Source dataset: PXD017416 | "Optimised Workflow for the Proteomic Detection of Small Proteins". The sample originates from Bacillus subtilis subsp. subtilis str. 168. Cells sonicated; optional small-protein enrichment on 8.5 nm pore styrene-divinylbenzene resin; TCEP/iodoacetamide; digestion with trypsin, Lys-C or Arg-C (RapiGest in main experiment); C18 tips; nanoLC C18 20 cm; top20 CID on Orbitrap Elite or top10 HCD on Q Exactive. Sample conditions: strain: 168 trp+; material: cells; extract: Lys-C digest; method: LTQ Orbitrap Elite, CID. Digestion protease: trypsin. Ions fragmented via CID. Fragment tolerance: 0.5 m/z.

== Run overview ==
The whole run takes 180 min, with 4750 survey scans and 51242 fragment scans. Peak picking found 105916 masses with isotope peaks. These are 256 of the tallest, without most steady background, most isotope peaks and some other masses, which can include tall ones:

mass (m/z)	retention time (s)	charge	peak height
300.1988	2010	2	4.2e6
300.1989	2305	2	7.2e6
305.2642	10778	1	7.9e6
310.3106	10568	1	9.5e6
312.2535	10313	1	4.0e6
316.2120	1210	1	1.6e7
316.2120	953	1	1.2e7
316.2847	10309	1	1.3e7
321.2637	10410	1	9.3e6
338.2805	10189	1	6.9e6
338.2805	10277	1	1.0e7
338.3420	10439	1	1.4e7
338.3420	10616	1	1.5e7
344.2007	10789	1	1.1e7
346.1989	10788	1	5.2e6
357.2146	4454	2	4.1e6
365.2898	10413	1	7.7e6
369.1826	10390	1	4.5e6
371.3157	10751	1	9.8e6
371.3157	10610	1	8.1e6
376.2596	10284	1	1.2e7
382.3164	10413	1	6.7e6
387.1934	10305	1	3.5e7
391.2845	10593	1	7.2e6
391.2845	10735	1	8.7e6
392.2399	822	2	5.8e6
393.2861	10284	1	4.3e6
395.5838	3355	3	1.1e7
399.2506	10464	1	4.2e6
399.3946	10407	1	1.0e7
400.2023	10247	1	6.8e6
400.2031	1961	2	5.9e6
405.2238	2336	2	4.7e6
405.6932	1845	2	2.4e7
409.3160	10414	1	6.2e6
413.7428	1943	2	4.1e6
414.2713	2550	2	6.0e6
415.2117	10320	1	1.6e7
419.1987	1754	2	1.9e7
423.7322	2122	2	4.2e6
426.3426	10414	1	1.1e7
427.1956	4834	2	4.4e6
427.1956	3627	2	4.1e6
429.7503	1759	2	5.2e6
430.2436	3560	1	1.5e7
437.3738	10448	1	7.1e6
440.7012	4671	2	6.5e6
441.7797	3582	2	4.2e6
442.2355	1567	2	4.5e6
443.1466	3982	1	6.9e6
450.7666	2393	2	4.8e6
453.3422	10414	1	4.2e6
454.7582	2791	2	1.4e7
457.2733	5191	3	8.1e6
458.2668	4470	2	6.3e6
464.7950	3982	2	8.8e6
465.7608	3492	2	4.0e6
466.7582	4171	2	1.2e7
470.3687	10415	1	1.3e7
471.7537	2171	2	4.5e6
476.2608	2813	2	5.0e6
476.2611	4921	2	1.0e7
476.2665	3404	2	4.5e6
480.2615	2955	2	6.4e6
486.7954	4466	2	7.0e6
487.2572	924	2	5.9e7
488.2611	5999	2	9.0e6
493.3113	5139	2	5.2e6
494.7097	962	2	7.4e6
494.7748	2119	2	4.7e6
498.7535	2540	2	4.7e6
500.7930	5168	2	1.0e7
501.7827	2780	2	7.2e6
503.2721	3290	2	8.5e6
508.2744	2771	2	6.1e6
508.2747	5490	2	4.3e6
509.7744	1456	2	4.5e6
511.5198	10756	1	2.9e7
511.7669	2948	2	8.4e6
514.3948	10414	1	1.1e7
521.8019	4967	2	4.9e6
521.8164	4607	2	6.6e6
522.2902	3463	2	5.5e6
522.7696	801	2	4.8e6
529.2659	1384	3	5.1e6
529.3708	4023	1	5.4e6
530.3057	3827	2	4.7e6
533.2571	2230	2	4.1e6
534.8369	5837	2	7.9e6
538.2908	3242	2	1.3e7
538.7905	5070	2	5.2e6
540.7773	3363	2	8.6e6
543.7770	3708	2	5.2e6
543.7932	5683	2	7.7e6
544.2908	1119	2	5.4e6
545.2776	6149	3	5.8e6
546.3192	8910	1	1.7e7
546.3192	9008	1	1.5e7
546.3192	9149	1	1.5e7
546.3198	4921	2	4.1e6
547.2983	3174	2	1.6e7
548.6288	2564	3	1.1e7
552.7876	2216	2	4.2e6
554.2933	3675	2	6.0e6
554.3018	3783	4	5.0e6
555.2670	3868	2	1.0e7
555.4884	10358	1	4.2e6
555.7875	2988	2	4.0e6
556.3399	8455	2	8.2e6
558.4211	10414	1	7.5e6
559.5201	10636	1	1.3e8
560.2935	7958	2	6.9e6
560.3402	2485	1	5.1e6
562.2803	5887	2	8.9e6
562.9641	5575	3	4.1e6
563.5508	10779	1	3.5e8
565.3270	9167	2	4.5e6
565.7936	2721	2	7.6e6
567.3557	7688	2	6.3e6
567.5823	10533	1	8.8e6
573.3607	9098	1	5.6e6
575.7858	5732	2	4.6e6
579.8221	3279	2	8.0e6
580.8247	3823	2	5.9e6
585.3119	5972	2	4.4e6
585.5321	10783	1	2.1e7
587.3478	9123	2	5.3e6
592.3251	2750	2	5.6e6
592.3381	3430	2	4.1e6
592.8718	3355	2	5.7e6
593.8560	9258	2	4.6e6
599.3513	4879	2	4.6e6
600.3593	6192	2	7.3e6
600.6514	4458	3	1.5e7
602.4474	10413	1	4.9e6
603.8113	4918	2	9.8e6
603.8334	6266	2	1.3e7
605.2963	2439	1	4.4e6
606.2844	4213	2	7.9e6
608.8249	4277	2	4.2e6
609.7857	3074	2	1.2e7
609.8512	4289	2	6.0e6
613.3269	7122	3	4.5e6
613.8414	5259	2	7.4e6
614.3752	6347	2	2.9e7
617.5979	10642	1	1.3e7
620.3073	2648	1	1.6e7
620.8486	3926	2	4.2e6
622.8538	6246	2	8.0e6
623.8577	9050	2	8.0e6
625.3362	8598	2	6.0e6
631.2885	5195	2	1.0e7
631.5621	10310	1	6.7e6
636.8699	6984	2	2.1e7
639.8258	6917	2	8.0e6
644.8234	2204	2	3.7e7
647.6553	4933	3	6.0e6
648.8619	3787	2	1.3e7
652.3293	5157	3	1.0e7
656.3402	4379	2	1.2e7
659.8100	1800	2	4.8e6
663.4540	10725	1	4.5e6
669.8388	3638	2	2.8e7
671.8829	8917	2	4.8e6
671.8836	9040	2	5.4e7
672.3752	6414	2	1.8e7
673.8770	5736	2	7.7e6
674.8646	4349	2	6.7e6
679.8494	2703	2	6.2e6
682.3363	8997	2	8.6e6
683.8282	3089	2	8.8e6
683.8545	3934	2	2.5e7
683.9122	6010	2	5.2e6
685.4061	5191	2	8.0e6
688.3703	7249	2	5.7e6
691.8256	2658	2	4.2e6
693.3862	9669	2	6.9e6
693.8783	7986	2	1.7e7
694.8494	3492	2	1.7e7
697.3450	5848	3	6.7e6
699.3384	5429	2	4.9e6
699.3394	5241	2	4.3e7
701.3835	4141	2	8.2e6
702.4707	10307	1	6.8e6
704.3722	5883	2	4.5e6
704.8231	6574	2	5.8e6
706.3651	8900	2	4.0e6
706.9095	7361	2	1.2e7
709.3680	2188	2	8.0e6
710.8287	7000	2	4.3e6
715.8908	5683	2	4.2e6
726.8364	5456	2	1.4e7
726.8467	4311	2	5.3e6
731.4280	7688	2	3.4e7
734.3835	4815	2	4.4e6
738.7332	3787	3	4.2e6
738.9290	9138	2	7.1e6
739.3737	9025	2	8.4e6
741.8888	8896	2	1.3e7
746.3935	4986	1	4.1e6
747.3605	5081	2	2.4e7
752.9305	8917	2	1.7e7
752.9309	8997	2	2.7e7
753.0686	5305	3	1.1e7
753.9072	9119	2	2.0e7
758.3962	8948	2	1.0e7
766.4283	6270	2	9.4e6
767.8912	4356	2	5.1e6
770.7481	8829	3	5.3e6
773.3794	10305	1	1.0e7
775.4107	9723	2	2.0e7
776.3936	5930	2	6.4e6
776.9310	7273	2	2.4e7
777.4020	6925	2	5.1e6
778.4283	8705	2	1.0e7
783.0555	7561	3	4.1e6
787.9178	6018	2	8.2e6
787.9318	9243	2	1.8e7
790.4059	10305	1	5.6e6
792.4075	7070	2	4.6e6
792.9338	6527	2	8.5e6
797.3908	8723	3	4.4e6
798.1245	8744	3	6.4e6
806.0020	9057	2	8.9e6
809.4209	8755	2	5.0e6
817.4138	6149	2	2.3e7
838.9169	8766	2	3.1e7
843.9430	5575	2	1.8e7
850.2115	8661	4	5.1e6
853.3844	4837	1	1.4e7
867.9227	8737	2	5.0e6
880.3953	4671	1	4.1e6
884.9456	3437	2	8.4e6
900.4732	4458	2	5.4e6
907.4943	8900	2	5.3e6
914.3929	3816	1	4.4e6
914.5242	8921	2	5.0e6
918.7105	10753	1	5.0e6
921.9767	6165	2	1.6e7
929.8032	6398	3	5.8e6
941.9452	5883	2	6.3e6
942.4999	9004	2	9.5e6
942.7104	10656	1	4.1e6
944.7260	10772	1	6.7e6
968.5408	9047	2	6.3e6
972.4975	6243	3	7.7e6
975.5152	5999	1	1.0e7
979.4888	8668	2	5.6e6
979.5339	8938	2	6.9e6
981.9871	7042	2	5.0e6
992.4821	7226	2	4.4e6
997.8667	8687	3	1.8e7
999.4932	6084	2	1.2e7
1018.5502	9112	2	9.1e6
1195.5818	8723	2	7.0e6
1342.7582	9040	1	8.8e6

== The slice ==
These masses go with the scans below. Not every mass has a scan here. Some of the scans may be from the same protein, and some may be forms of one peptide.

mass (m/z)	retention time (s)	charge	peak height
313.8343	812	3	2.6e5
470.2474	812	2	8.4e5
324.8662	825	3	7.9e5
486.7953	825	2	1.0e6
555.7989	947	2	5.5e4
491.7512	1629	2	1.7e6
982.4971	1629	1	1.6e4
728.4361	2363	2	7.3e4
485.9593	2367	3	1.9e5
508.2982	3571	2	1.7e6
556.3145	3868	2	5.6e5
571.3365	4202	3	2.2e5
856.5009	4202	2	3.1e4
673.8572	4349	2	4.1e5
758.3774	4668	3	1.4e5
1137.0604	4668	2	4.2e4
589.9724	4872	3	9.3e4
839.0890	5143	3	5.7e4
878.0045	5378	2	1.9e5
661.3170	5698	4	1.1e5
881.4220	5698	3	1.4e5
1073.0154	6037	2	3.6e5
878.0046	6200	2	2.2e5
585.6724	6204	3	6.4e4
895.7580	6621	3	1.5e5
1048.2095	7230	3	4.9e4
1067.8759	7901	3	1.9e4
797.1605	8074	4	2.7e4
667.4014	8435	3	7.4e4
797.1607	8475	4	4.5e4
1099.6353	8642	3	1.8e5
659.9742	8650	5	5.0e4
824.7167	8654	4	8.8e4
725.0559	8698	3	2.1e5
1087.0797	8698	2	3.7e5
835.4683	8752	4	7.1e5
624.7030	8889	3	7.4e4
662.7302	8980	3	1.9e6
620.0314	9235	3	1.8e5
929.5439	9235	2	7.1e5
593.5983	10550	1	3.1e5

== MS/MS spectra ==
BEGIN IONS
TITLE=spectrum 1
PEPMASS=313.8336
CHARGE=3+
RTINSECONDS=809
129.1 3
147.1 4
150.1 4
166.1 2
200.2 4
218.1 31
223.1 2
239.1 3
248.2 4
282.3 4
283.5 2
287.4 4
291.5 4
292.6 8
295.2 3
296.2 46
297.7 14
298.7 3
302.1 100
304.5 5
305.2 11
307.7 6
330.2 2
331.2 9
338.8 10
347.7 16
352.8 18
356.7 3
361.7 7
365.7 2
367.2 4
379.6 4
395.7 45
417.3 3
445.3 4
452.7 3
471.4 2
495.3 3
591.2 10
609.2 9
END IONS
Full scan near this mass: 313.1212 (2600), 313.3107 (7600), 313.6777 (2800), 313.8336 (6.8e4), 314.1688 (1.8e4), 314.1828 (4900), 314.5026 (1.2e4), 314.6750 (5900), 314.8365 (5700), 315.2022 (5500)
ID: EHVENLAK [95%]
Protein: Aconitate hydratase A (citB, P09339)
Fragment ions:
y(1)-H2O+: 129.1
y(1)+: 147.1
y(3)++: 166.1
y(2)-H2O+: 200.2
y(2)+: 218.1
y(4)++: 223.1
b(4)++: 248.2
b(5)-H2O++: 296.2
b(5)++: 305.2
y(3)+: 331.2
b(6)-H2O++: 352.8
b(6)++: 361.7
y(4)+: 445.3
b(4)+: 495.3
b(5)-H2O+: 591.2
b(5)+: 609.2

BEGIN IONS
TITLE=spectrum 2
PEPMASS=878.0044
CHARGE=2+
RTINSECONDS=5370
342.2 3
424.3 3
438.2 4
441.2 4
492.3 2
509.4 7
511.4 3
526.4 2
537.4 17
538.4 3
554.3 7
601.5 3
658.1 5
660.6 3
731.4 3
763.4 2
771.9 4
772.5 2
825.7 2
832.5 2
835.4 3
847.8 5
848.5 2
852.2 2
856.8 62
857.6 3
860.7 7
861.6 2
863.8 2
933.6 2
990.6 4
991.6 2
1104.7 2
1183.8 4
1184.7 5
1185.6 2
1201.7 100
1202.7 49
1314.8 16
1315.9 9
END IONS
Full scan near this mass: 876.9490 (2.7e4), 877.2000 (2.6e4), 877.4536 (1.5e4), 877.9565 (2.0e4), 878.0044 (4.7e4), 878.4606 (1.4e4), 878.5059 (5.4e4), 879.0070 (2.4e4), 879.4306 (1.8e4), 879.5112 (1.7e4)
ID: LVGK(carb)LPNGTTATDLALK [55%] or (carb)-LVGKLPNGTTATDLALK [30%]
Same sequence; the site is what is uncertain.
Protein: Aconitate hydratase A (citB, P09339)
Fragment ions (top candidate):
b(4)-NH3+: 424.3
b(4)+: 441.2
a(5)+: 526.4
b(5)-NH3+: 537.4
b(5)-NH3+ isotope: 538.4
b(5)+: 554.3
y(12)++: 601.5
y(13)++: 658.1
y(6)+: 660.6
y(7)+: 731.4
y(15)++: 771.9
y(8)+: 832.5
y(9)+: 933.6
y(10)+: 990.6
y(10)+ isotope: 991.6
y(11)+: 1104.7
y(12)-H2O+: 1183.8
y(12)-NH3+: 1184.7
y(12)-NH3+ isotope: 1185.6
y(12)+: 1201.7
y(12)+ isotope: 1202.7
y(13)+: 1314.8
y(13)+ isotope: 1315.9

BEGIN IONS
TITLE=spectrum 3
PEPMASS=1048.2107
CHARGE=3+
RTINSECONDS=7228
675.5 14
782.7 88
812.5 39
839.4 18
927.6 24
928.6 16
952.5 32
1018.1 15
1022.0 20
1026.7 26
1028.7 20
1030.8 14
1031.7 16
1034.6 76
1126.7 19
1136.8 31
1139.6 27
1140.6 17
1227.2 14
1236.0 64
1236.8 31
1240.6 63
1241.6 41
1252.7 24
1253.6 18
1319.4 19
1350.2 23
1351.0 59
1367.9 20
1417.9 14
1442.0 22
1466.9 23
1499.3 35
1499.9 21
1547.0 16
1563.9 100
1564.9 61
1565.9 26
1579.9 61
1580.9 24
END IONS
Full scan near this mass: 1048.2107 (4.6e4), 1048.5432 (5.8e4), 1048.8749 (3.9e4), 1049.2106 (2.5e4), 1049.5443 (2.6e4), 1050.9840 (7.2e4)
ID: AMAAVGGDPDKINPEIPVDLVIDHSVQVDK [90%]
Protein: Aconitate hydratase A (citB, P09339)
Fragment ions:
y(6)+: 675.5
y(14)++: 782.7
y(7)+: 812.5
y(15)++ or b(17)++: 839.4
y(8)+: 927.6
y(8)+ isotope: 928.6
y(17)++: 952.5
b(12)+: 1126.7
y(10)+: 1139.6
y(10)+ isotope: 1140.6
y(22)++: 1236.0
b(13)+: 1240.6
b(13)+ isotope: 1241.6
y(11)+: 1252.7
y(11)+ isotope: 1253.6
y(25)++: 1350.2
y(12)+: 1367.9
y(13)+ or b(15)+: 1466.9
b(29)++: 1499.3
y(14)-NH3+: 1547.0
y(14)+: 1563.9
y(14)+ isotope: 1564.9
b(16)+: 1579.9
b(16)+ isotope: 1580.9

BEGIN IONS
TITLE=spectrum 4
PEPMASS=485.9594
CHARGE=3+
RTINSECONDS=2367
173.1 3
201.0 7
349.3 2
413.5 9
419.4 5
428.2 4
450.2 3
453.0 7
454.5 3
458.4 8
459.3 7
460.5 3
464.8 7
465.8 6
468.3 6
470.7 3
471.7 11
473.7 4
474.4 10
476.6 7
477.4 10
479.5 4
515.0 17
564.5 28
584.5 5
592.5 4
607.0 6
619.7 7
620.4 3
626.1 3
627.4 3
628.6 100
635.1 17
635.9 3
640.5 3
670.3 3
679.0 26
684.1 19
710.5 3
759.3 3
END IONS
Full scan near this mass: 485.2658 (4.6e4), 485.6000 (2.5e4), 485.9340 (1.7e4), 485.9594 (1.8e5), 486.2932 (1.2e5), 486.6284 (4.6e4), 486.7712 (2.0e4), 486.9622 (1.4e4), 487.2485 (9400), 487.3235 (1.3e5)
ID: VTQVLREK(carb)GVVGK [80%] or VTQVLREKGVVGK(carb) [5%]
Same sequence; the site is what is uncertain.
Protein: Aconitate hydratase A (citB, P09339)
Fragment ions (top candidate):
a(2)+: 173.1
b(2)+: 201.0
b(6)++: 349.3
b(7)++ or y(11)-H2O+++: 413.5
b(4)+: 428.2
y(8)++: 458.4
y(9)++: 515.0
y(10)++: 564.5
y(11)++: 628.6
y(12)++: 679.0
y(7)+: 759.3

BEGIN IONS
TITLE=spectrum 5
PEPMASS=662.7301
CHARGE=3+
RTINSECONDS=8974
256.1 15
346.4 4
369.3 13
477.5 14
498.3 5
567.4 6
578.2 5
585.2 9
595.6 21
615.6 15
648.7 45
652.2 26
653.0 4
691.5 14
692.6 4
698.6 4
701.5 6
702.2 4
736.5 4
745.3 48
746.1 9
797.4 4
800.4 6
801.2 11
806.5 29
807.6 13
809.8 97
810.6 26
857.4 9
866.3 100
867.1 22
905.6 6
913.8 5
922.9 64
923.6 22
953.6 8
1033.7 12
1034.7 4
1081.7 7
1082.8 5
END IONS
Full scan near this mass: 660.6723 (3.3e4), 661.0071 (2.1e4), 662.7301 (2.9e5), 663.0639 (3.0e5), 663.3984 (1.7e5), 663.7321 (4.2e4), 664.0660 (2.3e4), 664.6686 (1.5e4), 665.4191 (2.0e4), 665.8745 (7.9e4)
ID: (carb)-VLLESVLRQVDGFVIKK [90%]
Protein: Aconitate hydratase A (citB, P09339)
Fragment ions:
b(2)+: 256.1
y(6)++: 346.4
b(3)+: 369.3
b(8)++: 477.5
b(4)+: 498.3
b(5)-H2O+: 567.4
y(10)++: 595.6
y(16)+++: 615.6
b(11)++: 648.7
y(11)++: 652.2
y(6)+: 691.5
y(12)++: 701.5
y(13)++: 745.3
b(7)+: 797.4
y(7)+: 806.5
y(7)+ isotope: 807.6
y(14)++: 809.8
y(15)++: 866.3
y(8)+: 905.6
y(16)++: 922.9
b(8)+: 953.6
y(9)+: 1033.7
y(9)+ isotope: 1034.7
b(9)+: 1081.7
b(9)+ isotope: 1082.8

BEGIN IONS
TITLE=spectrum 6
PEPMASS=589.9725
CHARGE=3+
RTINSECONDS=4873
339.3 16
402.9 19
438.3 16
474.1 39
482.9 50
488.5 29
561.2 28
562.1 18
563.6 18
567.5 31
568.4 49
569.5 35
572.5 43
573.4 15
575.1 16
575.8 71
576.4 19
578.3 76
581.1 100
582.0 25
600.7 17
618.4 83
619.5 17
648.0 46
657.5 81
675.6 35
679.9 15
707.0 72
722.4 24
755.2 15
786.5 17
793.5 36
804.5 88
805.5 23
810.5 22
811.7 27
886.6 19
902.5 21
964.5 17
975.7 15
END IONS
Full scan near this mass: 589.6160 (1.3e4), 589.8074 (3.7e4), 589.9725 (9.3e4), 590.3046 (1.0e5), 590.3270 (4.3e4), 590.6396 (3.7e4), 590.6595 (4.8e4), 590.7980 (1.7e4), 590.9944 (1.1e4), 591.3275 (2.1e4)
ID: EHVENLAK(carb)WGTAELK [90%]
Protein: Aconitate hydratase A (citB, P09339)
Fragment ions:
y(7)++: 402.9
b(8)++: 482.9
y(8)++: 488.5
b(9)++: 575.8
y(6)+: 618.4
y(6)+ isotope: 619.5
b(6)+: 722.4
b(13)++: 755.2
y(7)-H2O+: 786.5
b(7)+: 793.5
y(7)+: 804.5
y(7)+ isotope: 805.5
b(8)+: 964.5
y(8)+: 975.7

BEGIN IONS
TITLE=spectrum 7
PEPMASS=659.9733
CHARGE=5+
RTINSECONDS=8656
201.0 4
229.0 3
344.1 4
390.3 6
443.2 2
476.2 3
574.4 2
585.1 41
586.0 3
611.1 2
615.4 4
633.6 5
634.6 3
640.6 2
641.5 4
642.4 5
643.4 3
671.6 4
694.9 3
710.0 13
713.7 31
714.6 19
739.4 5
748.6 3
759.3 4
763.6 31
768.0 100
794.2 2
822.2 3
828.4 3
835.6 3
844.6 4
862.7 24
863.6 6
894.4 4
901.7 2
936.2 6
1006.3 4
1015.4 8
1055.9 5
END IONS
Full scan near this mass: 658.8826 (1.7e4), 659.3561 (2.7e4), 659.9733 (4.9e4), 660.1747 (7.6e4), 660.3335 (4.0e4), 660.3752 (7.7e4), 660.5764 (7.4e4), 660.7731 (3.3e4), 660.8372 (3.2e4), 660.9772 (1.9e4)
ID: DIDVPFKPSRVILQDFTGVPAVVDLASLRK [90%]
Protein: Aconitate hydratase A (citB, P09339)
Fragment ions:
a(2)+: 201.0
b(2)+: 229.0
b(4)+: 443.2
y(5)+: 574.4
y(11)++: 585.1
b(19)+++: 710.0
y(14)++: 713.7
y(16)++: 844.6
b(15)++: 862.7
b(8)-H2O+: 894.4
y(8)+: 901.7
b(16)++: 936.2

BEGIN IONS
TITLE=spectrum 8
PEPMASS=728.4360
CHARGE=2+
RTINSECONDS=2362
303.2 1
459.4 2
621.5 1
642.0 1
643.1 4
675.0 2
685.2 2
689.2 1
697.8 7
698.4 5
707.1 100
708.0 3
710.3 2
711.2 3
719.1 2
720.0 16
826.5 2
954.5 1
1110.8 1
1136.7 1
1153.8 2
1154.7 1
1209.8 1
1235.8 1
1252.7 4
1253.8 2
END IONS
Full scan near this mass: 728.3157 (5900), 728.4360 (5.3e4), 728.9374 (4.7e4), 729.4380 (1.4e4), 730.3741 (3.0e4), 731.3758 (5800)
ID: (carb)-VTQVLREKGVVGK [20%] or VTQVLREK(carb)GVVGK [20%]
Same sequence; the site is what is uncertain.
Protein: Aconitate hydratase A (citB, P09339), if the peptide is right
Fragment ions (top candidate):
y(3)+: 303.2
y(5)+: 459.4
y(7)-H2O+: 698.4
b(10)+: 1153.8
b(10)+ isotope: 1154.7
b(11)+: 1252.7
b(11)+ isotope: 1253.8

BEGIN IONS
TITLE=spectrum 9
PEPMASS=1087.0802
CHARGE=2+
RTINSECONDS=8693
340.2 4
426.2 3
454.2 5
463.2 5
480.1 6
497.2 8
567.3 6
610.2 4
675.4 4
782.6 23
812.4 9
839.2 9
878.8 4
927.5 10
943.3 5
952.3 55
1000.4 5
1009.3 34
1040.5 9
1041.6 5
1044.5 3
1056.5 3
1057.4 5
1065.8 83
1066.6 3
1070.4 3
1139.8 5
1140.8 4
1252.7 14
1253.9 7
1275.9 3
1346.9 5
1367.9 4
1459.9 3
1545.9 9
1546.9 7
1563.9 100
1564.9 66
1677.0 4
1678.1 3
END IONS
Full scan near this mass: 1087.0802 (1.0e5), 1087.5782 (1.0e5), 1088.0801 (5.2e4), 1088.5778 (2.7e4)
Compared with scan 3, the neutral mass is about 969.46 Da lighter. Recurring here: that scan's y(6)+, y(7)+, y(8)+, y(11)+, y(12)+, y(14)+, y(14)++ and y(17)++. Shifted by that mass: that scan's b(16)+ to 610.2 (b(5)+ here).
ID: (carb)-INPEIPVDLVIDHSVQVDK [85%]
Protein: Aconitate hydratase A (citB, P09339)
Fragment ions:
a(3)+: 340.2
b(4)-NH3+: 480.1
b(4)+: 497.2
b(5)+: 610.2
y(6)+: 675.4
y(14)++: 782.6
y(7)+: 812.4
y(15)++: 839.2
y(8)+: 927.5
y(17)++: 952.3
y(18)++: 1009.3
y(9)+: 1040.5
y(9)+ isotope: 1041.6
y(11)+: 1252.7
y(11)+ isotope: 1253.9
y(12)+: 1367.9
y(14)-H2O+: 1545.9
y(14)+: 1563.9
y(14)+ isotope: 1564.9
y(15)+: 1677.0
y(15)+ isotope: 1678.1

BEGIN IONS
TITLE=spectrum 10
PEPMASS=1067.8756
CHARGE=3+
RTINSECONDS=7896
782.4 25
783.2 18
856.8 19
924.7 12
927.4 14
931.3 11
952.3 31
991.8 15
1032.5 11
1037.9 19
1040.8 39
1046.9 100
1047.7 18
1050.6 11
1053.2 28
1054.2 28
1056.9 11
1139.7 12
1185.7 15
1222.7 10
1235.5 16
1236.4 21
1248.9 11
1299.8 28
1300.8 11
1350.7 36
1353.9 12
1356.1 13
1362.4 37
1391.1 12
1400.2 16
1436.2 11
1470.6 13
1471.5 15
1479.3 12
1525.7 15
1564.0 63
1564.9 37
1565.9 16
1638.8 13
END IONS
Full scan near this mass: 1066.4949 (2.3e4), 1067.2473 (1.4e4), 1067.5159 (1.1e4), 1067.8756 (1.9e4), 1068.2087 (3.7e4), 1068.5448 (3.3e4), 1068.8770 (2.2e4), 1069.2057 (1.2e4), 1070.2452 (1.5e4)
ID: no reliable match

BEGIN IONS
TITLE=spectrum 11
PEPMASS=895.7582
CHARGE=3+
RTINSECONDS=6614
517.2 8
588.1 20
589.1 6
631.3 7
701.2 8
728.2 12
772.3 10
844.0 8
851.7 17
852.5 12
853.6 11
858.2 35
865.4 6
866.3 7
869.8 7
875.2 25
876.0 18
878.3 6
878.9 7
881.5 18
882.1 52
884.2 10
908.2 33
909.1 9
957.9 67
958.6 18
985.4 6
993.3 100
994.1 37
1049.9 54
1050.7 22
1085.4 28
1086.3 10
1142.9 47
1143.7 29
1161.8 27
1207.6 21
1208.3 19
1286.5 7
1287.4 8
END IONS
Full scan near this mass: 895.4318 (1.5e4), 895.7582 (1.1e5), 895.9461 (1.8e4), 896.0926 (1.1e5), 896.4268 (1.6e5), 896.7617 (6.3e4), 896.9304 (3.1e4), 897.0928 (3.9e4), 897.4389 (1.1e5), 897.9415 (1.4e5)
ID: (carb)-AGTEDALAVNMDLEFERNAERYK [40%]
Protein: Aconitate hydratase A (citB, P09339), if the peptide is right
Fragment ions:
b(5)+: 517.2
b(6)+: 588.1
b(6)+ isotope: 589.1
b(7)+: 701.2
y(11)++ or b(14)-H2O++: 728.2
b(8)+: 772.3
y(22)+++: 858.2
b(16)-H2O++: 866.3
b(16)++: 875.2
y(14)++: 908.2
y(15)++: 957.9
b(10)+: 985.4
y(16)++: 993.3
y(17)++: 1049.9
y(18)++: 1085.4
y(19)++: 1142.9
y(20)++: 1207.6
y(22)++: 1286.5

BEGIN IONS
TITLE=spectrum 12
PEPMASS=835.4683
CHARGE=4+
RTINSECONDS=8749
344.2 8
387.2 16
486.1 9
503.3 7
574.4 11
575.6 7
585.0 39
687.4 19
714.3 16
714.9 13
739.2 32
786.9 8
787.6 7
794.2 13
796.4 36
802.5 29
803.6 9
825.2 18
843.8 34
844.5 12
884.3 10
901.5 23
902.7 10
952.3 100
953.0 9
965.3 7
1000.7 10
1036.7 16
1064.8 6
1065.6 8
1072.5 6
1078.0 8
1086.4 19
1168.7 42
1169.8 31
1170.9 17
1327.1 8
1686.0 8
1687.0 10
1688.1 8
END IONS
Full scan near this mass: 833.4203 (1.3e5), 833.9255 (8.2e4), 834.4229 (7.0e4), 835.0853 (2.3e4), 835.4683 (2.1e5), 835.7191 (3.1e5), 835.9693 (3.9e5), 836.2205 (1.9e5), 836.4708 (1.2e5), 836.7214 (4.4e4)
Against scan 7, this peptide measures about 43.01 Da heavier. Recurring here: that scan's y(5)+, y(8)+, y(11)++ and y(16)++. Moved by the same mass, divided by the ion's charge: scan 7's b(4)+ to 486.1, b(15)++ to 884.3.
ID: (carb)-DIDVPFKPSRVILQDFTGVPAVVDLASLRK [80%]
Protein: Aconitate hydratase A (citB, P09339), if the peptide is right
Fragment ions:
y(6)++: 344.2
b(3)+: 387.2
b(4)+: 486.1
y(4)+: 503.3
y(5)+: 574.4
y(11)++: 585.0
y(6)+: 687.4
y(15)++: 786.9
y(7)+: 802.5
y(7)+ isotope: 803.6
y(16)++: 844.5
b(15)++: 884.3
y(8)+: 901.5
y(8)+ isotope: 902.7
y(26)+++: 952.3
y(18)++: 965.3
y(9)+: 1000.7
b(18)++: 1036.7
b(19)++: 1086.4
y(11)+: 1168.7
y(11)+ isotope: 1169.8
b(24)++: 1327.1

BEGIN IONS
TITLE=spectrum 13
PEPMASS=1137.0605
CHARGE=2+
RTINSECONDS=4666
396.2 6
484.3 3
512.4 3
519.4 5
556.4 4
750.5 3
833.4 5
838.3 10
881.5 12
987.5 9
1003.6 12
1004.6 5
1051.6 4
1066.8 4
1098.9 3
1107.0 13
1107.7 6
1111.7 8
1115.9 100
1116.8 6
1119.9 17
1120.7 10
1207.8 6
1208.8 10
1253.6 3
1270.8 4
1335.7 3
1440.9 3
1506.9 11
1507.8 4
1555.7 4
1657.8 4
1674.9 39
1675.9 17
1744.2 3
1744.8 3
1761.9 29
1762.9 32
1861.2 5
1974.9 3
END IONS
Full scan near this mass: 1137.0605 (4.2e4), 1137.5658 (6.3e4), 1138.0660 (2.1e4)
ID: (carb)-KQLVSPAGNQGFGLNAEEENK [85%]
Protein: Aconitate hydratase A (citB, P09339)
Fragment ions:
b(3)-NH3+: 396.2
a(4)+: 484.3
b(4)+: 512.4
y(4)+: 519.4
b(7)-NH3+: 750.5
y(7)+: 833.4
y(16)++: 838.3
y(17)++: 881.5
y(19)++: 987.5
y(9)+: 1003.6
y(9)+ isotope: 1004.6
y(20)++: 1051.6
b(10)+: 1066.8
y(11)+: 1207.8
b(12)-NH3+: 1253.6
b(12)+: 1270.8
y(12)+: 1335.7
b(14)+: 1440.9
y(14)+: 1506.9
y(14)+ isotope: 1507.8
y(16)-NH3+: 1657.8
y(16)+: 1674.9
y(16)+ isotope: 1675.9
y(17)-NH3+: 1744.8
y(17)+: 1761.9
y(17)+ isotope: 1762.9
y(18)+: 1861.2

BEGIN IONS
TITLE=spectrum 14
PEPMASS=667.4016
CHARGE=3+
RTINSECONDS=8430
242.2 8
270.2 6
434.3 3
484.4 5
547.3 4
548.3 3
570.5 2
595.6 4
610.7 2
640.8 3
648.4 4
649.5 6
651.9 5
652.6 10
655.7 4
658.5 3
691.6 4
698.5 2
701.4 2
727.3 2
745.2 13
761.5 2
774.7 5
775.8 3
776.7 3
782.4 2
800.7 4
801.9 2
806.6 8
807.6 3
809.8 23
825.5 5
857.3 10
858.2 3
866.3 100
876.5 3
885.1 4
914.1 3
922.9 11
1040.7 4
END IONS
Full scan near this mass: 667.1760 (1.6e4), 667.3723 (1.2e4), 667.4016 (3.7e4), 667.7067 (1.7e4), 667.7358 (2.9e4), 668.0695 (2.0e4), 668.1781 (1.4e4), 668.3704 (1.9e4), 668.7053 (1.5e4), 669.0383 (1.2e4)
Compared with scan 5, this peptide measures about 14.01 Da heavier. Shared peaks include scan 5's y(7)+, y(10)++, y(11)++, y(12)++, y(13)++, y(14)++, y(15)++ and y(16)++. Shifted by that mass, divided by the ion's charge: that scan's b(2)+ to 270.2, b(11)++ to 655.7.
ID: (cam)-VLLESVLRQVDGFVIKK [80%]
Protein: Aconitate hydratase A (citB, P09339), if the peptide is right
Fragment ions:
a(2)+: 242.2
b(2)+: 270.2
y(10)++: 595.6
y(11)++: 651.9
b(11)++: 655.7
y(6)+: 691.6
b(6)+: 698.5
y(12)++: 701.4
y(13)++: 745.2
y(7)+: 806.6
y(7)+ isotope: 807.6
y(14)++: 809.8
y(15)-H2O++: 857.3
y(15)++: 866.3
y(16)++: 922.9

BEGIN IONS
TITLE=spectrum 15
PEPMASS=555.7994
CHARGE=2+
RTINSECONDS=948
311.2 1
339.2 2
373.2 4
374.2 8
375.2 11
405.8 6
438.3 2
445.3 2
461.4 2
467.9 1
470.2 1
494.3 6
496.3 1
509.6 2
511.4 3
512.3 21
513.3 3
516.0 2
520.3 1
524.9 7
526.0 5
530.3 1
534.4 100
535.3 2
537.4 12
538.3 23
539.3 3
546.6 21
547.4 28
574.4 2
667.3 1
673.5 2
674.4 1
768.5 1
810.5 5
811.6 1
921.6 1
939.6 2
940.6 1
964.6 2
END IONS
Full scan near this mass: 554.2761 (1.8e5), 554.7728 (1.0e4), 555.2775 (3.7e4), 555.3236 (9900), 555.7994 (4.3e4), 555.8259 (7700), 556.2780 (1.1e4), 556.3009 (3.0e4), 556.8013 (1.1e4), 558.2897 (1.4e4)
ID: K(carb)EHVENLAK [60%] or (carb)-KEHVENLAK [30%]
Same sequence; the site is what is uncertain.
Protein: Aconitate hydratase A (citB, P09339)
Fragment ions (top candidate):
y(7)++: 405.8
y(8)-H2O++: 461.4
b(4)+: 537.4
y(5)+: 574.4
y(7)+: 810.5
y(7)+ isotope: 811.6
y(8)+: 939.6
y(8)+ isotope: 940.6
b(8)+: 964.6

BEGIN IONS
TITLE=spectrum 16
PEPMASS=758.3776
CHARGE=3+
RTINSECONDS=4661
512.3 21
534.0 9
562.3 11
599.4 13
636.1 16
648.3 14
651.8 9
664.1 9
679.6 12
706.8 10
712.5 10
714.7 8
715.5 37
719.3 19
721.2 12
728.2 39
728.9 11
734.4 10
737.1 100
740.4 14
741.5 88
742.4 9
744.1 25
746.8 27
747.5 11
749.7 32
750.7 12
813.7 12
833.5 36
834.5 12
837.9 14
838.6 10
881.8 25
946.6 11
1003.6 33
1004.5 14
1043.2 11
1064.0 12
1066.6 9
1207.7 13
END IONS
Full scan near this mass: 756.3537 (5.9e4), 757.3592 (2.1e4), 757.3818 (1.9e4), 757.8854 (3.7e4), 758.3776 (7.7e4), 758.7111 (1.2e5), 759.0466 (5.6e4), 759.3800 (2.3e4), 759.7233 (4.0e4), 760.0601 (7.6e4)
Same neutral mass as scan 13, in a different charge state and at about the same time. Shared peaks include that scan's b(4)+, b(10)+, y(7)+, y(9)+, y(11)+, y(16)++ and y(17)++.
ID: (carb)-KQLVSPAGNQGFGLNAEEENK [70%] or K(carb)QLVSPAGNQGFGLNAEEENK [15%]
Same sequence; the site is what is uncertain.
Protein: Aconitate hydratase A (citB, P09339), if the peptide is right
Fragment ions (top candidate):
b(4)+: 512.3
b(10)++: 534.0
b(11)++: 562.3
b(5)+: 599.4
b(12)++: 636.1
y(5)+: 648.3
y(6)+: 719.3
b(14)++: 721.2
b(16)++: 813.7
y(7)+: 833.5
y(7)+ isotope: 834.5
y(16)++: 837.9
y(17)++: 881.8
y(8)+: 946.6
y(9)+: 1003.6
y(9)+ isotope: 1004.5
b(20)++: 1064.0
b(10)+: 1066.6
y(11)+: 1207.7

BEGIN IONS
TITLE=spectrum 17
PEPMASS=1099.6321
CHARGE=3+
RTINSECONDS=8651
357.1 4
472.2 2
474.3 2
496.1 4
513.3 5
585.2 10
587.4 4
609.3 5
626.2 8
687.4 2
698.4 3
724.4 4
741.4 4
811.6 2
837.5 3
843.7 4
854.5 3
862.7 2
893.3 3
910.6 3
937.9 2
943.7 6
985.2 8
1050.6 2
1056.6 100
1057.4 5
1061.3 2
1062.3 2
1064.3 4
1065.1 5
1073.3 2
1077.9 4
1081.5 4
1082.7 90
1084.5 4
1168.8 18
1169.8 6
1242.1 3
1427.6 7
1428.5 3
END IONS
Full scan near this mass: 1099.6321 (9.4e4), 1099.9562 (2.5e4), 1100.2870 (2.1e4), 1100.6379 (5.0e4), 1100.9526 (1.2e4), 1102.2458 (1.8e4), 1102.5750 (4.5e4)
ID: DIDVPFKPSRVILQDFTGVPAVVDLASLRK as its M+1 isotope [25%]
Protein: Aconitate hydratase A (citB, P09339), if the peptide is right
Fragment ions:
y(11)++: 585.2
y(27)+++: 985.2
y(11)+: 1168.8
y(11)+ isotope: 1169.8
y(26)++: 1427.6

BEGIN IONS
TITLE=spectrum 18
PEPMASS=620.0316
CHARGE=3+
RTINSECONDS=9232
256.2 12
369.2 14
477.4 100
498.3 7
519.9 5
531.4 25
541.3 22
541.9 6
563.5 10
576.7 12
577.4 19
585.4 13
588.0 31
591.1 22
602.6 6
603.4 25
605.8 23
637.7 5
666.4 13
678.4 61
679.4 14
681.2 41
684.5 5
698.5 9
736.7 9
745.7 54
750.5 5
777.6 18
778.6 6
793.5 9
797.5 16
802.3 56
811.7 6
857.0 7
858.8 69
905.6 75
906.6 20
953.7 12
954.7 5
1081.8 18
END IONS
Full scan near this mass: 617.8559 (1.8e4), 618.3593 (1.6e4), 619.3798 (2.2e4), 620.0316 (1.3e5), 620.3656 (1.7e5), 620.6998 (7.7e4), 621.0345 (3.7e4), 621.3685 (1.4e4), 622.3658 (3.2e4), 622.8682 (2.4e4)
Relative to scan 5, the neutral mass is about 128.10 Da lighter. The peaks in common include that scan's b(2)+, b(3)+, b(4)+, b(7)+, b(8)+, b(8)++ and b(9)+. Moved by the same mass, divided by the ion's charge: that scan's y(6)+ to 563.5 (y(5)+ here), y(7)+ to 678.4 (y(6)+ here), y(8)+ to 777.6 (y(7)+ here), y(9)+ to 905.6 (y(8)+ here), y(10)++ to 531.4 (y(9)++ here).
ID: (carb)-VLLESVLRQVDGFVIK [90%]
Protein: Aconitate hydratase A (citB, P09339)
Fragment ions:
b(2)+: 256.2
b(3)+: 369.2
b(8)++: 477.4
b(4)+: 498.3
y(9)++: 531.4
b(9)++: 541.3
y(5)+: 563.5
b(5)+: 585.4
y(10)++: 588.0
b(10)++: 591.1
y(11)++: 637.7
b(6)-H2O+: 666.4
y(6)+: 678.4
y(6)+ isotope: 679.4
y(12)++: 681.2
b(6)+: 684.5
y(13)-H2O++: 736.7
y(13)++: 745.7
b(13)++: 750.5
y(7)+: 777.6
y(7)+ isotope: 778.6
b(7)+: 797.5
y(14)++: 802.3
b(15)++: 857.0
y(15)++: 858.8
y(8)+: 905.6
y(8)+ isotope: 906.6
b(8)+: 953.7
b(8)+ isotope: 954.7
b(9)+: 1081.8

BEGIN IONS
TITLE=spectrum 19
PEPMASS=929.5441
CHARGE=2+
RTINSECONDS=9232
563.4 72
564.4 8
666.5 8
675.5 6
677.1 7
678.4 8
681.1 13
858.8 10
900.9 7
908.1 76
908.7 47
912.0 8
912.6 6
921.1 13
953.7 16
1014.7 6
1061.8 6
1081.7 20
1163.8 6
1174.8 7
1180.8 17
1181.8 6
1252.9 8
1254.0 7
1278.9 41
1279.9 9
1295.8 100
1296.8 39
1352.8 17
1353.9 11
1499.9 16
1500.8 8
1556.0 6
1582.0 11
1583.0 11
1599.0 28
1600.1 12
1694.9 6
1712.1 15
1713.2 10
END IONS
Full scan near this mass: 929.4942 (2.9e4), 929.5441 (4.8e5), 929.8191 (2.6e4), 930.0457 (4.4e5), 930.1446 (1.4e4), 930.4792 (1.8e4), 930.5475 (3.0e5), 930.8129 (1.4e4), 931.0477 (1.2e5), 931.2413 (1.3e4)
The same neutral mass as scan 18, at another charge and at about the same time. Recurring here: that scan's b(8)+, b(9)+, y(5)+, y(6)+, y(12)++ and y(15)++.
ID: (carb)-VLLESVLRQVDGFVIK [85%]
Protein: Aconitate hydratase A (citB, P09339)
Fragment ions:
y(5)+: 563.4
y(5)+ isotope: 564.4
b(6)-H2O+: 666.5
b(12)++: 677.1
y(6)+: 678.4
y(12)++: 681.1
y(15)++: 858.8
b(8)+: 953.7
y(9)+: 1061.8
b(9)+: 1081.7
b(10)-NH3+: 1163.8
y(10)+: 1174.8
b(10)+: 1180.8
b(10)+ isotope: 1181.8
b(11)-NH3+: 1278.9
b(11)-NH3+ isotope: 1279.9
b(11)+: 1295.8
b(11)+ isotope: 1296.8
b(12)+: 1352.8
b(12)+ isotope: 1353.9
b(13)+: 1499.9
b(13)+ isotope: 1500.8
b(14)-NH3+: 1582.0
b(14)-NH3+ isotope: 1583.0
b(14)+: 1599.0
b(14)+ isotope: 1600.1
b(15)-NH3+: 1694.9
b(15)+: 1712.1
b(15)+ isotope: 1713.2

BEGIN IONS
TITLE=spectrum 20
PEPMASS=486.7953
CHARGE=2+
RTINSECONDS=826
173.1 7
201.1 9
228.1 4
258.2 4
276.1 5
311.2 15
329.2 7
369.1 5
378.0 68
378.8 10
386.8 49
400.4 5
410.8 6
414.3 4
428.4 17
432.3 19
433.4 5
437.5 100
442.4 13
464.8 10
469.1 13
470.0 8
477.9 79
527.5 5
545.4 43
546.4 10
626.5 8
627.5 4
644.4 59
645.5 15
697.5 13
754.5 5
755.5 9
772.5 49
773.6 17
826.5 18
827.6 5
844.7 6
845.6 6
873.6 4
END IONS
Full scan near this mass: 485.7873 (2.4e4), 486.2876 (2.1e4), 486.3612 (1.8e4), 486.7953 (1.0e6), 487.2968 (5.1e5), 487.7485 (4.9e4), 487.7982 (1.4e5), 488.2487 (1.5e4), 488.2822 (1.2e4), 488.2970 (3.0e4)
ID: VTQVLREK [99%]
Protein: Aconitate hydratase A (citB, P09339)
Fragment ions:
a(2)+: 173.1
b(2)+: 201.1
y(2)-H2O+: 258.2
y(2)+: 276.1
b(3)-H2O+: 311.2
b(3)+: 329.2
y(6)++: 386.8
y(3)-H2O+: 414.3
b(4)+ or y(7)-H2O++: 428.4
y(3)+: 432.3
y(3)+ isotope: 433.4
y(7)++: 437.5
parent-H2O++: 477.9
y(4)-H2O+: 527.5
y(4)+: 545.4
y(4)+ isotope: 546.4
y(5)-H2O+: 626.5
y(5)+: 644.4
y(5)+ isotope: 645.5
b(6)+: 697.5
y(6)-H2O+: 754.5
y(6)-NH3+: 755.5
y(6)+: 772.5
y(6)+ isotope: 773.6
b(7)+: 826.5
b(7)+ isotope: 827.6
y(7)+: 873.6

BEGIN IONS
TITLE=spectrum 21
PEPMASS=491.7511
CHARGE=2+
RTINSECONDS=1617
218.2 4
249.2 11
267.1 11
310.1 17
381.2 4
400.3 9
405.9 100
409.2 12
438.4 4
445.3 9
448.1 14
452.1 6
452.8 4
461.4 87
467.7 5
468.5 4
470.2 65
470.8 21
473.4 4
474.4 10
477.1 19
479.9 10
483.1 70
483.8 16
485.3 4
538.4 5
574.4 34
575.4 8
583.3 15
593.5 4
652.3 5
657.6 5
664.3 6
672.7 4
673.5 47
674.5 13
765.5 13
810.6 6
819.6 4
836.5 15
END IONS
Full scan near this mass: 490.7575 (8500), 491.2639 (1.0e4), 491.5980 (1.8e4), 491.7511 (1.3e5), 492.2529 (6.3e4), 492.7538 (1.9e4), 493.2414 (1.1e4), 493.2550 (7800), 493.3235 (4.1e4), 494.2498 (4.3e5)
Compared with scan 1, this peptide measures about 43.01 Da heavier. Recurring here: scan 1's y(2)+ and y(4)+. Moved by the same mass: that scan's b(4)+ to 538.4, b(5)+ to 652.3.
ID: (carb)-EHVENLAK [85%]
Protein: Aconitate hydratase A (citB, P09339)
Fragment ions:
y(2)+: 218.2
b(2)+: 310.1
a(3)+: 381.2
y(7)++: 405.9
b(3)+: 409.2
y(4)+: 445.3
parent-H2O++: 483.1
b(4)+: 538.4
y(5)+: 574.4
y(5)+ isotope: 575.4
b(5)+: 652.3
y(6)+: 673.5
y(6)+ isotope: 674.5
b(6)+: 765.5
y(7)+: 810.6
b(7)-NH3+: 819.6
b(7)+: 836.5

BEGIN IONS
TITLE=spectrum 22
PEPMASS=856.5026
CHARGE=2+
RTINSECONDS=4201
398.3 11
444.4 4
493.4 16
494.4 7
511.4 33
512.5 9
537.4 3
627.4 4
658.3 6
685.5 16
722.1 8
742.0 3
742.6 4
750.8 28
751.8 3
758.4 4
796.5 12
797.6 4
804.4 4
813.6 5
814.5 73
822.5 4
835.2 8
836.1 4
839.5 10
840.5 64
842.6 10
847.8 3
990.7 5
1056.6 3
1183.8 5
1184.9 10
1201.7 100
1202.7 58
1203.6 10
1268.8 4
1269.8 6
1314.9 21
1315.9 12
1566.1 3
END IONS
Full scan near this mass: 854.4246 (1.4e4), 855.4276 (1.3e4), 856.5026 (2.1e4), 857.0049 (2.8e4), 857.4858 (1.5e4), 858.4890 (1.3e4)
ID: LVGKLPNGTTATDLALK [90%]
Protein: Aconitate hydratase A (citB, P09339)
Fragment ions:
b(4)+: 398.3
y(4)+: 444.4
b(5)-H2O+: 493.4
b(5)+: 511.4
b(5)+ isotope: 512.5
y(14)++: 722.1
y(15)++: 750.8
y(10)+: 990.7
y(12)-H2O+: 1183.8
y(12)-NH3+: 1184.9
y(12)+: 1201.7
y(12)+ isotope: 1202.7
b(13)+: 1268.8
y(13)+: 1314.9
y(13)+ isotope: 1315.9
b(16)+: 1566.1

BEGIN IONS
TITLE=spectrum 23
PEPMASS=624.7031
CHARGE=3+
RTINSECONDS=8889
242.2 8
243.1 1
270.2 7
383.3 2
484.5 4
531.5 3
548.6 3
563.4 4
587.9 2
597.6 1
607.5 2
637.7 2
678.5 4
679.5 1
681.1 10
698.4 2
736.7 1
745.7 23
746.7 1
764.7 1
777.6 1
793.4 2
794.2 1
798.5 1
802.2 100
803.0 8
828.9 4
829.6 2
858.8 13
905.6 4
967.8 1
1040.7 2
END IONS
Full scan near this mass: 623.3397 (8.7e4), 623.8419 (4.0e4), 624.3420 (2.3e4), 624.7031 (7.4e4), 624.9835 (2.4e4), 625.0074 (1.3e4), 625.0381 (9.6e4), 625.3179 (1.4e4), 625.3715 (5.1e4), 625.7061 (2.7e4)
Relative to scan 19, the neutral mass is about 14.01 Da heavier. Recurring here: that scan's y(5)+, y(6)+, y(12)++ and y(15)++.
ID: (cam)-VLLESVLRQVDGFVIK [85%]
Protein: Aconitate hydratase A (citB, P09339)
Fragment ions:
a(2)+ or y(2)-H2O+: 242.2
b(2)+: 270.2
b(3)+: 383.3
b(8)++: 484.5
y(9)++: 531.5
b(9)++: 548.6
y(5)+: 563.4
y(10)++: 587.9
y(6)+: 678.5
y(6)+ isotope: 679.5
y(12)++: 681.1
b(6)+: 698.4
y(13)++: 745.7
y(14)++: 802.2
y(15)++: 858.8
y(8)+: 905.6

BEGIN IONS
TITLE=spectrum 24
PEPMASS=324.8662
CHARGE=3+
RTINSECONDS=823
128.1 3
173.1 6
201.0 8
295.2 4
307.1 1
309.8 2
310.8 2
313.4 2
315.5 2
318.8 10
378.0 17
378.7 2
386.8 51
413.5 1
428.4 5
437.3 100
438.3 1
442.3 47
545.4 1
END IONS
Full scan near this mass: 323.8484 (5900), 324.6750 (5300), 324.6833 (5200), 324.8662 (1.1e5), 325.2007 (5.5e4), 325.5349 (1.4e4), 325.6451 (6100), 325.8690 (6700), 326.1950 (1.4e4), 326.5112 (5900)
Same neutral mass as scan 20, at another charge and at about the same time. Shared peaks include that scan's b(2)+, y(4)+, y(6)++ and y(7)++.
ID: VTQVLREK [99%]
Protein: Aconitate hydratase A (citB, P09339)
Fragment ions:
a(2)+: 173.1
b(2)+: 201.0
parent-H2O+++: 318.8
y(6)-H2O++: 378.0
y(6)++: 386.8
y(7)++: 437.3
y(4)+: 545.4

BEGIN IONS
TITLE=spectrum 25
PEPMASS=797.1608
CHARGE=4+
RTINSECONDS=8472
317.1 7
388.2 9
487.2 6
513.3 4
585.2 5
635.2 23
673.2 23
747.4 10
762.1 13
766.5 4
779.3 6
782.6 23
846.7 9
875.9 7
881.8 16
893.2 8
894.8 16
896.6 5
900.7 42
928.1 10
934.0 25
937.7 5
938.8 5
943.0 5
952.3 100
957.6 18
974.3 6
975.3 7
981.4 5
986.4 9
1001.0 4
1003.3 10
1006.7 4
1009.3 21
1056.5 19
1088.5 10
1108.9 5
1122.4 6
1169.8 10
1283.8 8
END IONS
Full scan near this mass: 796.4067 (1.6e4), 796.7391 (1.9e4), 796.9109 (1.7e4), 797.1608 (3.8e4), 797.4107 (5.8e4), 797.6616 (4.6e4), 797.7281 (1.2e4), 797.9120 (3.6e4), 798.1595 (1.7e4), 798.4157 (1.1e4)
ID: (carb)-AMAAVGGDPDKINPEIPVDLVIDHSVQVDK [35%]
Protein: Aconitate hydratase A (citB, P09339), if the peptide is right
Fragment ions:
b(3)+: 317.1
b(4)+: 388.2
b(5)+: 487.2
y(17)+++: 635.2
y(18)+++: 673.2
y(14)++: 782.6
y(24)+++: 881.8
y(25)+++: 900.7
y(17)++: 952.3
y(27)+++: 957.6
y(18)++: 1009.3
b(11)+: 1056.5
b(12)+: 1169.8
b(13)+: 1283.8

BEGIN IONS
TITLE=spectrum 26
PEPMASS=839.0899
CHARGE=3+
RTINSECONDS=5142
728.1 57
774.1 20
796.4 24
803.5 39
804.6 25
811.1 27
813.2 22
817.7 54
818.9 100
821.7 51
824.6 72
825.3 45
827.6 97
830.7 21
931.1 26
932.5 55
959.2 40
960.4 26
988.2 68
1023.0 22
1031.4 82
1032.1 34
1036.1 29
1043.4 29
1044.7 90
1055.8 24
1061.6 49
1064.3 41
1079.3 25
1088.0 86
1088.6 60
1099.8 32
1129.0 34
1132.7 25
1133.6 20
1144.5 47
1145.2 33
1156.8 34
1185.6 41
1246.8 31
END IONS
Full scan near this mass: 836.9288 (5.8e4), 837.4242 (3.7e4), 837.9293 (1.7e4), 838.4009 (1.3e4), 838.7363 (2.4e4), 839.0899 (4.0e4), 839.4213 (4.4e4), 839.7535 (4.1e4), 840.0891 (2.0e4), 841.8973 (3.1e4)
ID: QLVSPAGNQGFGLNAEEENK(carb)EIK [90%]
Protein: Aconitate hydratase A (citB, P09339)
Fragment ions:
b(15)++: 728.1
y(6)+: 803.5
y(6)+ isotope: 804.6
y(14)++: 811.1
y(7)+: 932.5
y(19)++: 1044.7
y(8)+: 1061.6
b(20)++: 1064.3
y(20)-H2O++: 1079.3
y(20)++: 1088.0
b(11)+: 1099.8
b(21)++: 1129.0
y(9)+: 1132.7
y(9)+ isotope: 1133.6
b(12)+: 1156.8
y(10)+: 1246.8

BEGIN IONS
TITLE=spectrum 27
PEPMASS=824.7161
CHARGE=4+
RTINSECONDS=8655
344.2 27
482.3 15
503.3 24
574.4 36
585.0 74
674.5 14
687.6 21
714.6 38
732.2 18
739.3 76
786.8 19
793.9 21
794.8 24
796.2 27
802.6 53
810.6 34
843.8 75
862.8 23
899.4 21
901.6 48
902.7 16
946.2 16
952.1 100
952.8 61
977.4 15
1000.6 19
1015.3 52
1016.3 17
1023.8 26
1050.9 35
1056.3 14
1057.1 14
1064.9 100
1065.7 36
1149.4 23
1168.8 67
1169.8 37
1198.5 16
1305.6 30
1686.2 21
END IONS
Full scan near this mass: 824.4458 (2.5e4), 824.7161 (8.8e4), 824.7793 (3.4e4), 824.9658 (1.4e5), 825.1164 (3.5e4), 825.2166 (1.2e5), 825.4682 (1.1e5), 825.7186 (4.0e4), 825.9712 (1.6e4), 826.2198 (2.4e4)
Same neutral mass as scan 7, at another charge and at about the same time. The peaks in common include that scan's b(15)++, y(5)+, y(8)+ and y(11)++.
ID: DIDVPFKPSRVILQDFTGVPAVVDLASLRK [99%]
Protein: Aconitate hydratase A (citB, P09339)
Fragment ions:
b(3)+: 344.2
y(4)+: 503.3
y(5)+: 574.4
y(11)++: 585.0
y(6)+: 687.6
y(20)+++: 714.6
b(13)-H2O++: 732.2
y(15)++: 786.8
y(7)+: 802.6
b(15)++: 862.8
y(8)+: 901.6
y(8)+ isotope: 902.7
y(26)-H2O+++ or y(26)-NH3+++: 946.2
y(26)+++: 952.1
y(9)+: 1000.6
b(18)++: 1015.3
b(29)+++: 1050.9
b(19)++: 1064.9
y(21)++: 1149.4
y(11)+: 1168.8
y(11)+ isotope: 1169.8
b(22)++: 1198.5
y(24)++ or b(24)++: 1305.6

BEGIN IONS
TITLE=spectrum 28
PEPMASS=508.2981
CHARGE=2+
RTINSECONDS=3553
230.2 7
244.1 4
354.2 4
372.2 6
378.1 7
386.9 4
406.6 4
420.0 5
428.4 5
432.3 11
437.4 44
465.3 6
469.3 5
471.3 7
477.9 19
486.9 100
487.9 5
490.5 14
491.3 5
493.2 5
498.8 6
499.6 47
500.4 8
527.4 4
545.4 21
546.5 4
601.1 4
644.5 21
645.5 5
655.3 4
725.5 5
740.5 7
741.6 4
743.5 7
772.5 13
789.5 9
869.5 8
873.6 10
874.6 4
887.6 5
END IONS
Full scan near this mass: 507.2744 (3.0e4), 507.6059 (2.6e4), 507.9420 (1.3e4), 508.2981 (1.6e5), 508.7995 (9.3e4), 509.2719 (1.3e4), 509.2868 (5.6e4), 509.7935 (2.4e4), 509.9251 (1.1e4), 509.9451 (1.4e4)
Compared with scan 24, this peptide measures about 43.00 Da heavier. Recurring here: that scan's y(4)+, y(6)++ and y(7)++. Shifted by that mass: scan 24's b(2)+ to 244.1.
ID: (carb)-VTQVLREK [85%]
Protein: Aconitate hydratase A (citB, P09339)
Fragment ions:
b(2)+: 244.1
b(3)-H2O+: 354.2
b(3)+: 372.2
y(6)++: 386.9
y(3)+: 432.3
y(7)++: 437.4
b(4)+: 471.3
parent-H2O++: 499.6
y(4)-H2O+: 527.4
y(4)+: 545.4
y(4)+ isotope: 546.5
y(5)+: 644.5
y(5)+ isotope: 645.5
b(6)+: 740.5
b(6)+ isotope: 741.6
y(6)+: 772.5
b(7)+: 869.5
y(7)+: 873.6
y(7)+ isotope: 874.6

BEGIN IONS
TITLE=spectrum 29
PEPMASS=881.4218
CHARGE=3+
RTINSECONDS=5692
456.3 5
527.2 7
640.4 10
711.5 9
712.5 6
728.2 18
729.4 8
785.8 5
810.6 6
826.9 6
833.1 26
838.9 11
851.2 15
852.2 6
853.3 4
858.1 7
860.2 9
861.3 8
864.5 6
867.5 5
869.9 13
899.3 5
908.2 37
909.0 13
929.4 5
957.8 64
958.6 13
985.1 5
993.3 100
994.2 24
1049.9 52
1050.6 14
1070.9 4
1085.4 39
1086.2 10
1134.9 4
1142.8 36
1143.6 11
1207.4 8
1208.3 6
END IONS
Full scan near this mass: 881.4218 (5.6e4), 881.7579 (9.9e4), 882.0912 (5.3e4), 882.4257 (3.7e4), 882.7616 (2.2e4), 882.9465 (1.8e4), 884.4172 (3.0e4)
ID: AGTEDALAVNMDLEFERNAERYK [90%]
Protein: Aconitate hydratase A (citB, P09339)
Fragment ions:
b(5)-H2O+: 456.3
b(6)-H2O+: 527.2
b(7)-H2O+: 640.4
b(8)-H2O+: 711.5
y(11)++: 728.2
y(21)+++: 838.9
y(13)++: 851.2
y(14)++: 908.2
y(15)++: 957.8
y(16)++: 993.3
y(17)++: 1049.9
y(18)++: 1085.4
y(19)++: 1142.8
y(20)++: 1207.4

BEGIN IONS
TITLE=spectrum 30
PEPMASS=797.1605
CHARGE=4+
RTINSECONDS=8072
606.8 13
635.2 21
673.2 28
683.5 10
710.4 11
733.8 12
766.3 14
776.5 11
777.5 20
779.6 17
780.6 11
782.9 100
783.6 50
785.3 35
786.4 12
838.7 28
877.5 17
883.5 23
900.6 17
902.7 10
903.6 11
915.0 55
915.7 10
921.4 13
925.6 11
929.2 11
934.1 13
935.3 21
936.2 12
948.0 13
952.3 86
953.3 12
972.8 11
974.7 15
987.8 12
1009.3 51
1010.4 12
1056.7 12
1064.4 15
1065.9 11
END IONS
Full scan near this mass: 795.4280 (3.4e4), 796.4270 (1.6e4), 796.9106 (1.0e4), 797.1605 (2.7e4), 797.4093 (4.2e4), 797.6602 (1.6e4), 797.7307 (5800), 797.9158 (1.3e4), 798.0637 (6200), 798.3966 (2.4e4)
ID: AMAAVGGDPDK(carb)INPEIPVDLVIDHSVQVDK [30%] or (carb)-AMAAVGGDPDKINPEIPVDLVIDHSVQVDK [5%]
Same sequence; the site is what is uncertain.
Protein: Aconitate hydratase A (citB, P09339), if the peptide is right
Fragment ions (top candidate):
b(8)+ or y(18)+++: 673.2
y(16)++: 903.6
y(25)+++: 915.0
y(17)++: 952.3
y(18)++: 1009.3
b(11)+ or y(19)-H2O++: 1056.7

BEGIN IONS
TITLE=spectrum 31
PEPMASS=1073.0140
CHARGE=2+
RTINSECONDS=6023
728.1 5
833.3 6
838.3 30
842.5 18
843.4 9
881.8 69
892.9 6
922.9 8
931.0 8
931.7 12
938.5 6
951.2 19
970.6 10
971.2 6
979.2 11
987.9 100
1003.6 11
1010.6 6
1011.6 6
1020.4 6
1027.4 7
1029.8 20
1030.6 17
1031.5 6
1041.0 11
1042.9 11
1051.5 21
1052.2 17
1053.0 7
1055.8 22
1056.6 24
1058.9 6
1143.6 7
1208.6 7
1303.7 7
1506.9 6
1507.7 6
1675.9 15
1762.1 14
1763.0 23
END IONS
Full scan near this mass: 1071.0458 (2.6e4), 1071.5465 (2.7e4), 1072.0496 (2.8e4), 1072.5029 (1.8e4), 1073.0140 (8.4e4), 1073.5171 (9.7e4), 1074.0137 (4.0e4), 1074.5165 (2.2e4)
ID: (carb)-QLVSPAGNQGFGLNAEEENK [40%]
Protein: Aconitate hydratase A (citB, P09339), if the peptide is right
Fragment ions:
y(7)+: 833.3
y(16)++: 838.3
y(17)++: 881.8
y(18)++: 931.0
b(9)+: 938.5
y(19)++: 987.9
y(9)+: 1003.6
y(14)+: 1506.9
y(14)+ isotope: 1507.7

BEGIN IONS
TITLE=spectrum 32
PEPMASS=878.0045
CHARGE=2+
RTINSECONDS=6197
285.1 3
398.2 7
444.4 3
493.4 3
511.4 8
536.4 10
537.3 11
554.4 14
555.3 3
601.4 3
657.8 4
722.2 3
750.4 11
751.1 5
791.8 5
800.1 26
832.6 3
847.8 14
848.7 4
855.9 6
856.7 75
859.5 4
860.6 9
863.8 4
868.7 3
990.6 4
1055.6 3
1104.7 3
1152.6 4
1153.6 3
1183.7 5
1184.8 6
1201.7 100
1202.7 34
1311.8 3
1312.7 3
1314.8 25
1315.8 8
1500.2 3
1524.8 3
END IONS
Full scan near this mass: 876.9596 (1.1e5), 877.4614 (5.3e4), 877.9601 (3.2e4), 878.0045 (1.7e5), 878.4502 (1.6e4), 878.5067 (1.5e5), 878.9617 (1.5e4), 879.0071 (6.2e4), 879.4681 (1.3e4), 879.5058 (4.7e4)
Against scan 22, the neutral mass is about 43.00 Da heavier. Shared peaks include scan 22's y(4)+, y(10)+, y(12)+, y(13)+, y(14)++ and y(15)++. Moved by the same mass: that scan's b(5)+ to 554.4, b(13)+ to 1311.8.
ID: (carb)-LVGKLPNGTTATDLALK [90%]
Protein: Aconitate hydratase A (citB, P09339)
Fragment ions:
a(3)+: 285.1
y(4)+: 444.4
b(5)-H2O+: 536.4
b(5)-NH3+: 537.3
b(5)+: 554.4
b(5)+ isotope: 555.3
y(12)++: 601.4
y(13)++: 657.8
y(14)++: 722.2
y(15)++: 750.4
y(16)++: 800.1
y(8)+: 832.6
y(10)+: 990.6
y(11)+: 1104.7
y(12)-H2O+: 1183.7
y(12)-NH3+: 1184.8
y(12)+: 1201.7
y(12)+ isotope: 1202.7
b(13)+: 1311.8
y(13)+: 1314.8
y(13)+ isotope: 1315.8

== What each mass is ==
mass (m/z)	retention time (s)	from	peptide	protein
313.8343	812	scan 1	EHVENLAK	citB
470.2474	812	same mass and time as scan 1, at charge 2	EHVENLAK	citB
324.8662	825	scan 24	VTQVLREK	citB
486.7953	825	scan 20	VTQVLREK	citB
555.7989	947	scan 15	K(carb)EHVENLAK (site uncertain)	citB
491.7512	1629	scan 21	(carb)-EHVENLAK	citB
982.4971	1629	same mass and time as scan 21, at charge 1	(carb)-EHVENLAK	citB
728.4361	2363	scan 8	(carb)-VTQVLREKGVVGK (only a guess)	citB, if the peptide is right
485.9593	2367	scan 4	VTQVLREK(carb)GVVGK (site uncertain)	citB
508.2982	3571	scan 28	(carb)-VTQVLREK	citB
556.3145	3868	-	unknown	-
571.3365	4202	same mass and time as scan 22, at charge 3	LVGKLPNGTTATDLALK	citB
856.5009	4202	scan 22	LVGKLPNGTTATDLALK	citB
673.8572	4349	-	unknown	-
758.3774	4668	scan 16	(carb)-KQLVSPAGNQGFGLNAEEENK (uncertain)	citB, if the peptide is right
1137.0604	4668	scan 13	(carb)-KQLVSPAGNQGFGLNAEEENK	citB
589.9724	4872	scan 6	EHVENLAK(carb)WGTAELK	citB
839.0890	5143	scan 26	QLVSPAGNQGFGLNAEEENK(carb)EIK	citB
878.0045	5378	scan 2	LVGK(carb)LPNGTTATDLALK (site uncertain)	citB
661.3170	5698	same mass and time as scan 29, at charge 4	AGTEDALAVNMDLEFERNAERYK	citB
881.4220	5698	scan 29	AGTEDALAVNMDLEFERNAERYK	citB
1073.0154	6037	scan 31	(carb)-QLVSPAGNQGFGLNAEEENK (only a guess)	citB, if the peptide is right
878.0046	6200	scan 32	(carb)-LVGKLPNGTTATDLALK	citB
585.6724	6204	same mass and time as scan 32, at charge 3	(carb)-LVGKLPNGTTATDLALK	citB
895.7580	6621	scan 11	(carb)-AGTEDALAVNMDLEFERNAERYK (only a guess)	citB, if the peptide is right
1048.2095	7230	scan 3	AMAAVGGDPDKINPEIPVDLVIDHSVQVDK	citB
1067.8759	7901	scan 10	unknown	-
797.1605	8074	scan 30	AMAAVGGDPDK(carb)INPEIPVDLVIDHSVQVDK (only a guess)	citB, if the peptide is right
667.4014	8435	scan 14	(cam)-VLLESVLRQVDGFVIKK (uncertain)	citB, if the peptide is right
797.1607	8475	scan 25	(carb)-AMAAVGGDPDKINPEIPVDLVIDHSVQVDK (only a guess)	citB, if the peptide is right
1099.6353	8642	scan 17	DIDVPFKPSRVILQDFTGVPAVVDLASLRK as its M+1 isotope (only a guess)	citB, if the peptide is right
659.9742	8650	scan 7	DIDVPFKPSRVILQDFTGVPAVVDLASLRK	citB
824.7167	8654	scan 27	DIDVPFKPSRVILQDFTGVPAVVDLASLRK	citB
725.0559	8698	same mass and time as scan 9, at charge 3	(carb)-INPEIPVDLVIDHSVQVDK	citB
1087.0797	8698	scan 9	(carb)-INPEIPVDLVIDHSVQVDK	citB
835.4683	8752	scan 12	(carb)-DIDVPFKPSRVILQDFTGVPAVVDLASLRK (uncertain)	citB, if the peptide is right
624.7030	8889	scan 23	(cam)-VLLESVLRQVDGFVIK	citB
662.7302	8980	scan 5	(carb)-VLLESVLRQVDGFVIKK	citB
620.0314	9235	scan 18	(carb)-VLLESVLRQVDGFVIK	citB
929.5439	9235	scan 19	(carb)-VLLESVLRQVDGFVIK	citB
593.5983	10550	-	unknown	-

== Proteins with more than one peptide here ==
- Scans 1, 2, 3, 4, 5, 6, 7, 9, 13, 15, 18, 19, 20, 21, 22, 23, 24, 26, 27, 28, 29 and 32: 14 peptides of Aconitate hydratase A (citB, P09339). These scans cover residues 51-165, 261-290 and 403-426 of its 909 residues. Scans 8, 11, 12, 14, 16, 17, 25, 30 and 31 may belong here too.